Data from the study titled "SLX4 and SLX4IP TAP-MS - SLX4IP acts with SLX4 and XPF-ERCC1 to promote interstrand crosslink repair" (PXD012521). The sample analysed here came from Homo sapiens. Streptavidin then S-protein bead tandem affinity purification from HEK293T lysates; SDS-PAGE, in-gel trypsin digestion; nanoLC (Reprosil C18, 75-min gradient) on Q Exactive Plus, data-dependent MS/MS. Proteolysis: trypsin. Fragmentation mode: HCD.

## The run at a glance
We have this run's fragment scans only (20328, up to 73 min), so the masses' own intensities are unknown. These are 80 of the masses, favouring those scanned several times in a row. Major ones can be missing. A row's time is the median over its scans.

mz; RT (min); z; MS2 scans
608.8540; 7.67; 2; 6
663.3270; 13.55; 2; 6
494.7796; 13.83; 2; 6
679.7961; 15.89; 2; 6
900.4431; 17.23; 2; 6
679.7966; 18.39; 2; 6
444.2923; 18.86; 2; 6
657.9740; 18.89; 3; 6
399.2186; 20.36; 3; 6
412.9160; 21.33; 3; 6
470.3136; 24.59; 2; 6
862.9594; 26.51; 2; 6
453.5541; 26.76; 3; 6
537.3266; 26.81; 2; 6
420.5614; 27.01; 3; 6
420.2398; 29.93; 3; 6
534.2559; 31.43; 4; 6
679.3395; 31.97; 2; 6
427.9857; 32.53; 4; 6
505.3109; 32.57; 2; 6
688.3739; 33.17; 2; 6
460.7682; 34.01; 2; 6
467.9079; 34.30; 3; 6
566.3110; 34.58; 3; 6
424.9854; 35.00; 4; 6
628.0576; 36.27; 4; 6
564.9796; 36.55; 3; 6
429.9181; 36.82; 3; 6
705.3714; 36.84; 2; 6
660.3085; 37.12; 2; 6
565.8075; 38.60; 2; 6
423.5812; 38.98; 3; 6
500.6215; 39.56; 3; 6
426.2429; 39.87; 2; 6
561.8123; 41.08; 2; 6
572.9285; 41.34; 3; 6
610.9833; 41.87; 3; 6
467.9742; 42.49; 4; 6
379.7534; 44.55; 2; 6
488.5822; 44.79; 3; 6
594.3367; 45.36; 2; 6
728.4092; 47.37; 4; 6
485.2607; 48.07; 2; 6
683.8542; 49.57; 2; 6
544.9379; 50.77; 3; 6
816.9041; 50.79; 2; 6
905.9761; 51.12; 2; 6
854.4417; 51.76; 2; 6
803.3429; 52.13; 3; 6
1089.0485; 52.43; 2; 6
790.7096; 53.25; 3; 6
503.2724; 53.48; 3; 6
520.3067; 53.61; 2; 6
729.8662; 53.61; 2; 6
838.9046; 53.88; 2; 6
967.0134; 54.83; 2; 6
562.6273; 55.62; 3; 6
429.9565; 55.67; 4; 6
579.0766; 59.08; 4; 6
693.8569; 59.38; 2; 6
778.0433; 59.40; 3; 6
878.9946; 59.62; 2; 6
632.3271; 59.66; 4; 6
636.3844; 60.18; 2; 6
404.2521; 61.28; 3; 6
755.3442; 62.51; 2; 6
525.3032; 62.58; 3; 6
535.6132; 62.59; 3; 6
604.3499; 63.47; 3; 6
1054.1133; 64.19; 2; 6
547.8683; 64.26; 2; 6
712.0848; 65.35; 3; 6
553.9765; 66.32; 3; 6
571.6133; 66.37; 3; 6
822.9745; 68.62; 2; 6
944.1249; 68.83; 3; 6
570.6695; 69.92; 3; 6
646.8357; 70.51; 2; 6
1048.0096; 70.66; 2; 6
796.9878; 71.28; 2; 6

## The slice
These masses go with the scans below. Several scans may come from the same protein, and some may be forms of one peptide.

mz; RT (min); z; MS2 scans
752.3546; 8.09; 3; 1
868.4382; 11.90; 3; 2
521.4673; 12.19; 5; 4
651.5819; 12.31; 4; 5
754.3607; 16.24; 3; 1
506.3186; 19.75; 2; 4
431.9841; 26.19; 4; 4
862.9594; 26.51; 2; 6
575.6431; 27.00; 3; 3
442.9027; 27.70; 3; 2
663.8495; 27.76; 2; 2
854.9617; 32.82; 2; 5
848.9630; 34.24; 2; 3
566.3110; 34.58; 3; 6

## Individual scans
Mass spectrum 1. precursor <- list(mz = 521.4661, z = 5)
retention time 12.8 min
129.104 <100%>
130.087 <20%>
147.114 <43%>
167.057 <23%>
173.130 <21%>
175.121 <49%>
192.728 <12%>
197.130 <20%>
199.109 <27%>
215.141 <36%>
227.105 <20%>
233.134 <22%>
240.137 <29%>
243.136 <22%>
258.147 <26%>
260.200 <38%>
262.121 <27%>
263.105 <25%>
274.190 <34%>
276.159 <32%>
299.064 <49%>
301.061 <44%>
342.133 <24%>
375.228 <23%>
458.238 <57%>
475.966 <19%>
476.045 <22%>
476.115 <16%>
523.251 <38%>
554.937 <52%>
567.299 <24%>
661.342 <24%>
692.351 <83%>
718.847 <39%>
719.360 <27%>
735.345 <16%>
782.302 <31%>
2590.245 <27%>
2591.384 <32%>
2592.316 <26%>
Assignments: 175.121 [y1]; 458.238 [y4]; 692.351 [y6]; 567.299 [y10^2+]; 661.342 [y12^2+]; 718.847 [y13^2+]; 554.937 [y15^3+]; 243.136 [b2]; 215.141 [a2]; 342.133 [int PED]
Proposed peptide: LEKVNQTQPEDTSGQQKPHPGER
Confidence: strong
Protein: Protein SLX4IP (SLX4IP, Q5VYV7)

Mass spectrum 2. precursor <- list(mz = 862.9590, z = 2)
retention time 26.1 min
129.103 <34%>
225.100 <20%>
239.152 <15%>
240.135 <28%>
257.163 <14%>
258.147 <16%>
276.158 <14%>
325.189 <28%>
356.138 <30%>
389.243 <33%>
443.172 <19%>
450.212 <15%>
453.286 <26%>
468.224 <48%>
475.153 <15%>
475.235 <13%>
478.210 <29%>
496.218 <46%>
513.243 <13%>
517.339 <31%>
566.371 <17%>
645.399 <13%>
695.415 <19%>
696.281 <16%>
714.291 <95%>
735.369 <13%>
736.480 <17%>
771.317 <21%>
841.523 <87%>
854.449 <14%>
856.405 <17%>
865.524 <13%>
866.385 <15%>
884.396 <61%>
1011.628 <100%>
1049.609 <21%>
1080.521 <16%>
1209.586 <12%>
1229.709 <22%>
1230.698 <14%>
Assignments: 276.158 [y2]; 389.243 [y3]; 517.339 [y4]; 645.399 [y5]; 841.523 [y7]; 1011.628 [y9]; 1229.709 [y10]; 496.218 [b5]; 714.291 [b6]; 771.317 [b7]; 884.396 [b8]; 1080.521 [b10]; 129.103 [y1-H2O]; 258.147 [y2-H2O]; 478.210 [b5-H2O]; 696.281 [b6-H2O]; 866.385 [b8-H2O]; 468.224 [a5]; 856.405 [a8]; 854.449 [p-NH3^2+]; 225.100 [int SH]; 257.163 [int QK]; 325.189 [int PVQ]; 356.138 [int HW(diox)]; 443.172 [int SHW(diox)]; 453.286 [int PVQK]; 566.371 [int PVQKL]; 695.415 [int PVQKLE]
Proposed peptide: AAESHW(diox)GLPVQKLEK
Confidence: strong
Protein: Protein SLX4IP (SLX4IP, Q5VYV7)

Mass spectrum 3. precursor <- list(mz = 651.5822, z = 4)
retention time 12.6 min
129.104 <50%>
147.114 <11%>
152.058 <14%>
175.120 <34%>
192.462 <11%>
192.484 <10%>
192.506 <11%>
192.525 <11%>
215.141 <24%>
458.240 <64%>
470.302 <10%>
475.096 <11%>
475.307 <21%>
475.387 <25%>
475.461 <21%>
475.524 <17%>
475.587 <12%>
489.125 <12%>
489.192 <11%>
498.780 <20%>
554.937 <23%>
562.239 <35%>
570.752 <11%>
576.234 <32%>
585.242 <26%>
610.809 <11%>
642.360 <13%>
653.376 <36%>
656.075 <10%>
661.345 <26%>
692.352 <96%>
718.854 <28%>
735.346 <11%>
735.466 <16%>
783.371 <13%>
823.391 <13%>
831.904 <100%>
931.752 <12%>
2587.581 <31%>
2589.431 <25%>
Same neutral mass as scan 1, at another charge and at about the same time. The peaks in common include that scan's y1, y4, y6, y12^2+, y13^2+ and y15^3+.
Assignments: 175.120 [y1]; 458.240 [y4]; 692.352 [y6]; 661.345 [y12^2+]; 718.854 [y13^2+]; 783.371 [y14^2+]; 831.904 [y15^2+]; 554.937 [y15^3+]; 470.302 [b4]; 823.391 [y15-NH3^2+]; 215.141 [a2]
Proposed peptide: LEKVNQTQPEDTSGQQKPHPGER
Confidence: strong
Protein: Protein SLX4IP (SLX4IP, Q5VYV7)

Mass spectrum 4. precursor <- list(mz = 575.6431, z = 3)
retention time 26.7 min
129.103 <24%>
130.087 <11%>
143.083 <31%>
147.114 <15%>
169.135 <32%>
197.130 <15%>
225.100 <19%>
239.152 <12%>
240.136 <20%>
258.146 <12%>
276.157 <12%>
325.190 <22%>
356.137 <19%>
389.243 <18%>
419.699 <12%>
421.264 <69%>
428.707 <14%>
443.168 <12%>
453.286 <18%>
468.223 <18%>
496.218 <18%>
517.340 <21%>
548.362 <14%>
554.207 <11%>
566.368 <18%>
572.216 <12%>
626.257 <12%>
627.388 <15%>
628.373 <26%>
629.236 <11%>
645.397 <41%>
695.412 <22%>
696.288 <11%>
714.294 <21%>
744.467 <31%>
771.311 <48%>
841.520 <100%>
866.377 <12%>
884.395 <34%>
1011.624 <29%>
Same neutral mass as scan 2, at another charge. Shared peaks include scan 2's b7, b8, y2, y3, y4, y5, y7 and y9.
Assignments: 147.114 [y1]; 276.157 [y2]; 389.243 [y3]; 517.340 [y4]; 645.397 [y5]; 744.467 [y6]; 841.520 [y7]; 421.264 [y7^2+]; 1011.624 [y9]; 143.083 [b2]; 496.218 [b5]; 714.294 [b6]; 771.311 [b7]; 884.395 [b8]; 129.103 [y1-H2O]; 130.087 [y1-NH3]; 258.146 [y2-H2O]; 627.388 [y5-H2O]; 628.373 [y5-NH3]; 468.223 [a5]; 169.135 [int PV-CO]; 197.130 [int PV]; 225.100 [int SH]; 325.190 [int PVQ]; 356.137 [int HW(diox)]; 443.168 [int SHW(diox)]; 453.286 [int PVQK]; 566.368 [int PVQKL]; 572.216 [int ESHW(diox)]; 695.412 [int PVQKLE]
Proposed peptide: AAESHW(diox)GLPVQKLEK
Confidence: strong
Protein: Protein SLX4IP (SLX4IP, Q5VYV7)

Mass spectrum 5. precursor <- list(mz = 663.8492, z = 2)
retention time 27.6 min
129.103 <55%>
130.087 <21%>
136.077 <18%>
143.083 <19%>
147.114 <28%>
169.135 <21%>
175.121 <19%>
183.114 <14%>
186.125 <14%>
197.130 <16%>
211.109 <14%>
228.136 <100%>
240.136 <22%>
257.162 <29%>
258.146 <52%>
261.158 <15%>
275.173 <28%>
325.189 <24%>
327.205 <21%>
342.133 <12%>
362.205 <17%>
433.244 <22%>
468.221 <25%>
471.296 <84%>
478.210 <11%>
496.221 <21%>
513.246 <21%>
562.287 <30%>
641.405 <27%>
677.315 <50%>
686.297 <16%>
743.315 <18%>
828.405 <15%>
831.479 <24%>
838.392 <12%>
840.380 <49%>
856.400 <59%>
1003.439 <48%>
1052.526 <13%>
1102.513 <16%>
Relative to scan 4, the neutral mass is about 398.22 Da lighter. The peaks in common include that scan's b2, b5 and y1.
Assignments: 147.114 [y1]; 275.173 [y2]; 471.296 [y4]; 641.405 [y6]; 831.479 [y7]; 143.083 [b2]; 496.221 [b5]; 686.297 [b6]; 743.315 [b7]; 856.400 [b8]; 1052.526 [b10]; 129.103 [y1-H2O]; 130.087 [y1-NH3]; 257.162 [y2-H2O]; 258.146 [y2-NH3]; 478.210 [b5-H2O]; 838.392 [b8-H2O]; 468.221 [b9-H2O^2+]; 828.405 [a8]; 169.135 [int PV-CO]; 197.130 [int PV]; 228.136 [int VQ]; 325.189 [int PVQ]
Proposed peptide: AAESHW(kyn)GLPVQK
Confidence: strong
Protein: Protein SLX4IP (SLX4IP, Q5VYV7)

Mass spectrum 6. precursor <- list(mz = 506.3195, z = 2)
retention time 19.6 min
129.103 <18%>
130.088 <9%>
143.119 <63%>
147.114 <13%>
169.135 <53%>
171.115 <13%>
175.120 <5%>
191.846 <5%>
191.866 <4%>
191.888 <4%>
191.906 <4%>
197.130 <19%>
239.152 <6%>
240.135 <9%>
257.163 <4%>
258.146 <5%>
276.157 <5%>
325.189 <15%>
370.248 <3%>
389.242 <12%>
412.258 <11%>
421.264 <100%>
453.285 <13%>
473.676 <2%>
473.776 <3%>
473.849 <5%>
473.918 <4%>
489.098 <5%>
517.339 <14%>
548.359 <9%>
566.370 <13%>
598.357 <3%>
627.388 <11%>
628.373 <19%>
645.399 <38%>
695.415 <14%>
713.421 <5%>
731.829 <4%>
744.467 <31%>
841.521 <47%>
Against scan 2, this peptide measures about 713.28 Da lighter. Recurring here: that scan's y2, y3, y4, y5 and y7. Moved by the same mass: scan 2's b8 to 171.115 (b2 here).
Assignments: 147.114 [y1]; 276.157 [y2]; 389.242 [y3]; 517.339 [y4]; 645.399 [y5]; 744.467 [y6]; 841.521 [y7]; 421.264 [y7^2+]; 171.115 [b2]; 129.103 [y1-H2O]; 130.088 [y1-NH3]; 258.146 [y2-H2O]; 627.388 [y5-H2O]; 628.373 [y5-NH3]; 412.258 [y7-H2O^2+]; 143.119 [a2]; 169.135 [int PV-CO]; 197.130 [int PV]; 257.163 [int QK]; 325.189 [int PVQ]; 370.248 [int QKL]; 453.285 [int PVQK]; 566.370 [int PVQKL]; 695.415 [int PVQKLE]
Proposed peptide: GLPVQKLEK
Confidence: very strong
Protein: Protein SLX4IP (SLX4IP, Q5VYV7)

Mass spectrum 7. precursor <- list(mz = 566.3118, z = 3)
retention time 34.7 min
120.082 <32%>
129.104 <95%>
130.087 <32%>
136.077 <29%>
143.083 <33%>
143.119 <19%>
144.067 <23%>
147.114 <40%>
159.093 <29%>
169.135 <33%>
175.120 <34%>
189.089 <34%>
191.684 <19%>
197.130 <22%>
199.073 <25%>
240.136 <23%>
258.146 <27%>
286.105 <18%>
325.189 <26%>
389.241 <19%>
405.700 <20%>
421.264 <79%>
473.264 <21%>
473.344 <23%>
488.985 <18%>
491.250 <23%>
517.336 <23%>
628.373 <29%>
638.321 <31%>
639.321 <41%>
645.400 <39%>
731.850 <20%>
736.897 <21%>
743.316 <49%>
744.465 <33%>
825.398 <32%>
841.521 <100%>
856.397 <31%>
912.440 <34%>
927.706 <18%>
Compared with scan 5, this peptide measures about 370.23 Da heavier. Recurring here: that scan's b2, b7, b8 and y1. Moved by the same mass: scan 5's y2 to 645.400 (y5 here), y4 to 841.521 (y7 here).
Assignments: 147.114 [y1]; 389.241 [y3]; 517.336 [y4]; 645.400 [y5]; 744.465 [y6]; 841.521 [y7]; 421.264 [y7^2+]; 143.083 [b2]; 743.316 [b7]; 856.397 [b8]; 129.104 [y1-H2O]; 130.087 [y1-NH3]; 258.146 [y2-H2O]; 628.373 [y5-NH3]; 169.135 [int PV-CO]; 197.130 [int PV]; 325.189 [int PVQ]; 159.093 [imm W]
Proposed peptide: AAESHW(kyn)GLPVQKLEK
Confidence: moderate
Protein: Protein SLX4IP (SLX4IP, Q5VYV7), if the peptide is right

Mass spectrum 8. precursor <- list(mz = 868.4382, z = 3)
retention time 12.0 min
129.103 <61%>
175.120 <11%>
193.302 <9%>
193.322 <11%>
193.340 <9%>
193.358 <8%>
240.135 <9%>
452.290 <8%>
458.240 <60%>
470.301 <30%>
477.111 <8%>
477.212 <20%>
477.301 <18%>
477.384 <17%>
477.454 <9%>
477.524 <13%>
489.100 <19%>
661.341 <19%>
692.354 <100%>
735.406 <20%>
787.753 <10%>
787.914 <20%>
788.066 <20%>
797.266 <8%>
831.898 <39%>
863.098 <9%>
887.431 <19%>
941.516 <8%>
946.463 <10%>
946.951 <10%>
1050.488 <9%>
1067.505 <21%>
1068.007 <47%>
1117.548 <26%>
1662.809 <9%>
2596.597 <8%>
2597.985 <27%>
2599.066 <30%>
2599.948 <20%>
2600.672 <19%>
The same neutral mass as scan 1, in a different charge state. Recurring here: scan 1's y1, y4, y6 and y12^2+.
Assignments: 175.120 [y1]; 458.240 [y4]; 692.354 [y6]; 661.341 [y12^2+]; 1662.809 [y15]; 831.898 [y15^2+]; 946.463 [y17^2+]; 1067.505 [y19^2+]; 470.301 [b4]; 941.516 [b8]; 887.431 [y16-NH3^2+]; 452.290 [b4-H2O]; 1068.007 [y19^2+ M+1]
Proposed peptide: LEKVNQTQPEDTSGQQKPHPGER
Confidence: strong
Protein: Protein SLX4IP (SLX4IP, Q5VYV7)

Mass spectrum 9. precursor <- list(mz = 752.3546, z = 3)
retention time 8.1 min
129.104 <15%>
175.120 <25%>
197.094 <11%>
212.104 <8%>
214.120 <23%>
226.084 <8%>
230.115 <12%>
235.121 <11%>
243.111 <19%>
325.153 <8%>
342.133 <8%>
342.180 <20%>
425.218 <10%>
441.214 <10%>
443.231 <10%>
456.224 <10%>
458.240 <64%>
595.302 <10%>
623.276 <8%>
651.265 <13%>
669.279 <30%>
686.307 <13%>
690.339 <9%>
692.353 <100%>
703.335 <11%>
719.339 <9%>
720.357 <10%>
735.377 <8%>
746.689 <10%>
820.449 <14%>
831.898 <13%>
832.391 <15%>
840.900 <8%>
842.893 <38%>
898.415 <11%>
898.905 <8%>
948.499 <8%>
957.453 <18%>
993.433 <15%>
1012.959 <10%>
Compared with scan 8, the neutral mass is about 348.25 Da lighter. The peaks in common include that scan's y1, y4 and y6.
Assignments: 175.120 [y1]; 458.240 [y4]; 595.302 [y5]; 692.353 [y6]; 820.449 [y7]; 842.893 [y15^2+]; 957.453 [y17^2+]; 719.339 [y19^3+]; 214.120 [b2]; 342.180 [b3]; 443.231 [b4]; 441.214 [y4-NH3]; 898.415 [y16-NH3^2+]; 1012.959 [y18-NH3^2+]; 197.094 [b2-NH3]; 325.153 [b3-NH3]; 425.218 [b4-H2O]; 746.689 [p-NH3^3+]; 212.104 [int QT-H2O]; 230.115 [int QT]; 235.121 [int PH]; 243.111 [int NQ]
Proposed peptide: VNQTQPEDTSGQQKPHPGER plus a sodium ion in place of a proton (+21.982 Da), site not determined
Confidence: strong
Protein: Protein SLX4IP (SLX4IP, Q5VYV7)

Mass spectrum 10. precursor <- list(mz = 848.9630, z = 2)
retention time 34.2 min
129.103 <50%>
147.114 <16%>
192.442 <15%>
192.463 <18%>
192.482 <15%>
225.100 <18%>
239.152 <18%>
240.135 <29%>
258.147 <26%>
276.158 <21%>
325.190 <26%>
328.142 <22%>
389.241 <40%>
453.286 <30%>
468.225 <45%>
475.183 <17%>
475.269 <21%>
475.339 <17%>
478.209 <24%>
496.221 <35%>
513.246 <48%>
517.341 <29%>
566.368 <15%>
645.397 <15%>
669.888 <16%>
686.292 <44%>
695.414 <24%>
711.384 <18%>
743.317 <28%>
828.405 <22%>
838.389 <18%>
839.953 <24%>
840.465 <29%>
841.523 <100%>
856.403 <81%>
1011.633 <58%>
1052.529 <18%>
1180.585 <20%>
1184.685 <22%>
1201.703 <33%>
Relative to scan 5, the neutral mass is about 370.23 Da heavier. Shared peaks include scan 5's b5, b6, b7, b8, b10 and y1. Moved by the same mass: that scan's y2 to 645.397 (y5 here), y4 to 841.523 (y7 here), y6 to 1011.633 (y9 here), y7 to 1201.703 (y10 here).
Assignments: 147.114 [y1]; 276.158 [y2]; 389.241 [y3]; 517.341 [y4]; 645.397 [y5]; 841.523 [y7]; 1011.633 [y9]; 1201.703 [y10]; 669.888 [y11^2+]; 496.221 [b5]; 686.292 [b6]; 743.317 [b7]; 856.403 [b8]; 1052.529 [b10]; 1180.585 [b11]; 711.384 [b13^2+]; 129.103 [y1-H2O]; 258.147 [y2-H2O]; 1184.685 [y10-NH3]; 478.209 [b5-H2O]; 838.389 [b8-H2O]; 468.225 [b9-H2O^2+]; 828.405 [a8]; 839.953 [p-H2O^2+]; 840.465 [p-NH3^2+]; 225.100 [int SH]; 325.190 [int PVQ]; 328.142 [int HW(kyn)]; 453.286 [int PVQK]; 566.368 [int PVQKL]; 695.414 [int PVQKLE]
Proposed peptide: AAESHW(kyn)GLPVQKLEK
Confidence: strong
Protein: Protein SLX4IP (SLX4IP, Q5VYV7)

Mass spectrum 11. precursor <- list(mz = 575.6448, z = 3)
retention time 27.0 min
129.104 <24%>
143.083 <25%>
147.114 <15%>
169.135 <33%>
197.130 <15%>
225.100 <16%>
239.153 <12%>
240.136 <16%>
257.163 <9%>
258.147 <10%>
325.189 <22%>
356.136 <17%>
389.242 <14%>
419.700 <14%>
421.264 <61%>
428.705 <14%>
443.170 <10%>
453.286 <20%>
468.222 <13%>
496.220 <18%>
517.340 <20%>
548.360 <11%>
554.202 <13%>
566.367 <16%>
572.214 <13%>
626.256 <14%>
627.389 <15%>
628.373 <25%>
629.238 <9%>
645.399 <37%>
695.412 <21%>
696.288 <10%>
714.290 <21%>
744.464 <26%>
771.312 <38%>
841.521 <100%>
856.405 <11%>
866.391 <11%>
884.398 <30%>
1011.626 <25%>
Same precursor as scan 4 and at about the same time. Shared peaks include that scan's y1, y3, y4, y5, y6, y7, y7^2+ and y9.
Assignments: 147.114 [y1]; 389.242 [y3]; 517.340 [y4]; 645.399 [y5]; 744.464 [y6]; 841.521 [y7]; 421.264 [y7^2+]; 1011.626 [y9]; 143.083 [b2]; 496.220 [b5]; 714.290 [b6]; 771.312 [b7]; 884.398 [b8]; 129.104 [y1-H2O]; 258.147 [y2-H2O]; 627.389 [y5-H2O]; 628.373 [y5-NH3]; 866.391 [b8-H2O]; 468.222 [a5]; 856.405 [a8]; 169.135 [int PV-CO]; 197.130 [int PV]; 225.100 [int SH]; 257.163 [int QK]; 325.189 [int PVQ]; 356.136 [int HW(diox)]; 443.170 [int SHW(diox)]; 453.286 [int PVQK]; 566.367 [int PVQKL]; 572.214 [int ESHW(diox)]; 695.412 [int PVQKLE]
Proposed peptide: AAESHW(diox)GLPVQKLEK
Confidence: strong
Protein: Protein SLX4IP (SLX4IP, Q5VYV7)

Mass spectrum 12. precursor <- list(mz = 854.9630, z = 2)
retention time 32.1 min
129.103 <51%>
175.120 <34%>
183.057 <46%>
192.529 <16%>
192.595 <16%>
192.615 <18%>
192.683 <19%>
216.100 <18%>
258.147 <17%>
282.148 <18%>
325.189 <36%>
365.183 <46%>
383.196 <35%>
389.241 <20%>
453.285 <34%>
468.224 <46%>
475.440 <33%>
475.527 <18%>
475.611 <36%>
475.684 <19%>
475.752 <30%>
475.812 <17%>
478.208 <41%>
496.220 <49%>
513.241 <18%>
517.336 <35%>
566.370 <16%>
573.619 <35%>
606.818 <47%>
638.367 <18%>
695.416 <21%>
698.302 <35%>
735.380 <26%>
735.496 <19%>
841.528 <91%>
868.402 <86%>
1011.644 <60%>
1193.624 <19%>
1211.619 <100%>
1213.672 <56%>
Assignments: 389.241 [y3]; 517.336 [y4]; 841.528 [y7]; 1011.644 [y9]; 496.220 [b5]; 698.302 [b6]; 868.402 [b8]; 129.103 [y1-H2O]; 258.147 [y2-H2O]; 478.208 [b5-H2O]; 468.224 [a5]; 325.189 [int PVQ]; 453.285 [int PVQK]; 566.370 [int PVQKL]; 695.416 [int PVQKLE]
Proposed peptide: AAESHW(ox)GLPVQKLEK
Confidence: weak
Protein: Protein SLX4IP (SLX4IP, Q5VYV7), if the peptide is right

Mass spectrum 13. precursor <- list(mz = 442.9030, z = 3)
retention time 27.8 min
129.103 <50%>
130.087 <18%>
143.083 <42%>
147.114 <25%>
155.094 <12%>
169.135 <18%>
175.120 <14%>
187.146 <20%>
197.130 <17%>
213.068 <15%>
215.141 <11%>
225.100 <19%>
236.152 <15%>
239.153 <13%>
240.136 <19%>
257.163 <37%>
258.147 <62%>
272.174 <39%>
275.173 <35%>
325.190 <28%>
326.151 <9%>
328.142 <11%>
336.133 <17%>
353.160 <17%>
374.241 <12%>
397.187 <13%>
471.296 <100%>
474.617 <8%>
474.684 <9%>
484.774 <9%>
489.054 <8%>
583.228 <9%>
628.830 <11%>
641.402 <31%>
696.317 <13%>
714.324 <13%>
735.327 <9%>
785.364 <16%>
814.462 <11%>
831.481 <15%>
Same neutral mass as scan 5, in a different charge state and at about the same time. Recurring here: that scan's b2, y1, y2, y4, y6 and y7.
Assignments: 147.114 [y1]; 275.173 [y2]; 374.241 [y3]; 471.296 [y4]; 236.152 [y4^2+]; 641.402 [y6]; 831.481 [y7]; 484.774 [y8^2+]; 143.083 [b2]; 129.103 [y1-H2O]; 130.087 [y1-NH3]; 257.163 [y2-H2O]; 258.147 [y2-NH3]; 814.462 [y7-NH3]; 169.135 [int PV-CO]; 197.130 [int PV]; 225.100 [int SH]; 325.190 [int PVQ]; 328.142 [int HW(kyn)]
Proposed peptide: AAESHW(kyn)GLPVQK
Confidence: strong
Protein: Protein SLX4IP (SLX4IP, Q5VYV7)

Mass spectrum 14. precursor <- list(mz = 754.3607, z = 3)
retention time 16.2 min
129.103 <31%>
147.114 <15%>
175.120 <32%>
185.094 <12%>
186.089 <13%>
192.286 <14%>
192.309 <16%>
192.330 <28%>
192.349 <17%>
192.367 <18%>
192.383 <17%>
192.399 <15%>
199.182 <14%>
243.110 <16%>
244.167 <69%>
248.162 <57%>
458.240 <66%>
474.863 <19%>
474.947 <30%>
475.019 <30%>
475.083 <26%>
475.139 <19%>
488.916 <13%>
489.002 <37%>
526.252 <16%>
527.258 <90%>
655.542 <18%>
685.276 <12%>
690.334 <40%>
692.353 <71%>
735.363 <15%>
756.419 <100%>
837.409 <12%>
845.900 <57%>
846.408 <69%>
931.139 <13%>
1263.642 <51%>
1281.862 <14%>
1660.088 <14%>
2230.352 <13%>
Assignments: 175.120 [y1]; 458.240 [y4]; 692.353 [y6]; 845.900 [y15^2+]; 846.408 [y15^2+ M+1]
Proposed peptide: VNQTQPEDTS(fo)GQQKPHPGER
Confidence: very weak
Alternative assignments: VNQTQPEDTSGQQK(fo)PHPGER, very weak; VNQTQPEDT(fo)SGQQKPHPGER, very weak
Protein: Protein SLX4IP (SLX4IP, Q5VYV7), if the peptide is right

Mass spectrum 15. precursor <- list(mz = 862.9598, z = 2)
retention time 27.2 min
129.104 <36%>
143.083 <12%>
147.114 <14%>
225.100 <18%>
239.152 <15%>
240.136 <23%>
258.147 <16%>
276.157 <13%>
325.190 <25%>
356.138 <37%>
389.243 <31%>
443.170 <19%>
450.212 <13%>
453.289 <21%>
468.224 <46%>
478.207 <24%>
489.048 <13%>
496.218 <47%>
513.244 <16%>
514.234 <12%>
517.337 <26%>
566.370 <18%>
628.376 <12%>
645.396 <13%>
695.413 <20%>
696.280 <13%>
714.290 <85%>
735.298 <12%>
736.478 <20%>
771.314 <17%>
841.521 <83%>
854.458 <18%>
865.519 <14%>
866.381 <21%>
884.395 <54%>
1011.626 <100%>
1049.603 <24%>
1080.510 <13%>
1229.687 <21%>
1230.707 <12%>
The same precursor as scan 2. Recurring here: scan 2's b10, y2, y3, y4, y5, y7, y9 and y10.
Assignments: 147.114 [y1]; 276.157 [y2]; 389.243 [y3]; 517.337 [y4]; 645.396 [y5]; 841.521 [y7]; 1011.626 [y9]; 1229.687 [y10]; 143.083 [b2]; 496.218 [b5]; 714.290 [b6]; 771.314 [b7]; 884.395 [b8]; 1080.510 [b10]; 129.104 [y1-H2O]; 258.147 [y2-H2O]; 628.376 [y5-NH3]; 478.207 [b5-H2O]; 696.280 [b6-H2O]; 866.381 [b8-H2O]; 468.224 [a5]; 225.100 [int SH]; 325.190 [int PVQ]; 356.138 [int HW(diox)]; 443.170 [int SHW(diox)]; 453.289 [int PVQK]; 566.370 [int PVQKL]; 695.413 [int PVQKLE]
Proposed peptide: AAESHW(diox)GLPVQKLEK
Confidence: strong
Protein: Protein SLX4IP (SLX4IP, Q5VYV7)

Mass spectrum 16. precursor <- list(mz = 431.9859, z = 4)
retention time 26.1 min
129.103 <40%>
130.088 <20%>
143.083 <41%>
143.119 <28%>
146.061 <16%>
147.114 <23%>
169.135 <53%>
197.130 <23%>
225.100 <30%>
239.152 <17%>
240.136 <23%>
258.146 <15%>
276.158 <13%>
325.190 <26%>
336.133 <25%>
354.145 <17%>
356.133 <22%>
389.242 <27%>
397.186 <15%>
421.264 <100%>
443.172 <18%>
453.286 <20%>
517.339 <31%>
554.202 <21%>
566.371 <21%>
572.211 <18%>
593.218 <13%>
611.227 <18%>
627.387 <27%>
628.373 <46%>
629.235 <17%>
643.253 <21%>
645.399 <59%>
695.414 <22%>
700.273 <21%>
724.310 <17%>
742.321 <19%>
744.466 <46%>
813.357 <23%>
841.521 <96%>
The same neutral mass as scan 11, at another charge. Shared peaks include scan 11's b2, y1, y3, y4, y5, y6, y7 and y7^2+.
Assignments: 147.114 [y1]; 276.158 [y2]; 389.242 [y3]; 517.339 [y4]; 645.399 [y5]; 744.466 [y6]; 841.521 [y7]; 421.264 [y7^2+]; 143.083 [b2]; 129.103 [y1-H2O]; 130.088 [y1-NH3]; 258.146 [y2-H2O]; 627.387 [y5-H2O]; 628.373 [y5-NH3]; 169.135 [int PV-CO]; 197.130 [int PV]; 225.100 [int SH]; 325.190 [int PVQ]; 336.133 [int ESH-H2O]; 354.145 [int ESH]; 443.172 [int SHW(diox)]; 453.286 [int PVQK]; 566.371 [int PVQKL]; 572.211 [int ESHW(diox)]; 695.414 [int PVQKLE]
Proposed peptide: AAESHW(diox)GLPVQKLEK
Confidence: moderate
Protein: Protein SLX4IP (SLX4IP, Q5VYV7), if the peptide is right

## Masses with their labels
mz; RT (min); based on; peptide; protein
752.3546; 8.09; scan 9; VNQTQPEDTSGQQKPHPGER plus a sodium ion in place of a proton (+21.982 Da), site not determined; SLX4IP
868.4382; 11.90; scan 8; LEKVNQTQPEDTSGQQKPHPGER; SLX4IP
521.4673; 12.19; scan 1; LEKVNQTQPEDTSGQQKPHPGER; SLX4IP
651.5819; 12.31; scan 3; LEKVNQTQPEDTSGQQKPHPGER; SLX4IP
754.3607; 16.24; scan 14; VNQTQPEDTS(fo)GQQKPHPGER (only a guess); SLX4IP, if the peptide is right
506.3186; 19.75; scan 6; GLPVQKLEK; SLX4IP
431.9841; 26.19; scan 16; AAESHW(diox)GLPVQKLEK (uncertain); SLX4IP, if the peptide is right
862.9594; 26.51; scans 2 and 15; AAESHW(diox)GLPVQKLEK; SLX4IP
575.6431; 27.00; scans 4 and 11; AAESHW(diox)GLPVQKLEK; SLX4IP
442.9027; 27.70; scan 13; AAESHW(kyn)GLPVQK; SLX4IP
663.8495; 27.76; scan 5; AAESHW(kyn)GLPVQK; SLX4IP
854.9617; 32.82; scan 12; AAESHW(ox)GLPVQKLEK (only a guess); SLX4IP, if the peptide is right
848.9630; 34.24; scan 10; AAESHW(kyn)GLPVQKLEK; SLX4IP
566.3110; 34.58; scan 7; AAESHW(kyn)GLPVQKLEK (uncertain); SLX4IP, if the peptide is right

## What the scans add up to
- Scans 1, 2, 3, 4, 5, 6, 8, 9, 10, 11, 13 and 15: 5 peptides of Protein SLX4IP (SLX4IP, Q5VYV7). These scans cover residues 228-262 of its 408 residues. Scans 7, 12, 14 and 16 may belong here too.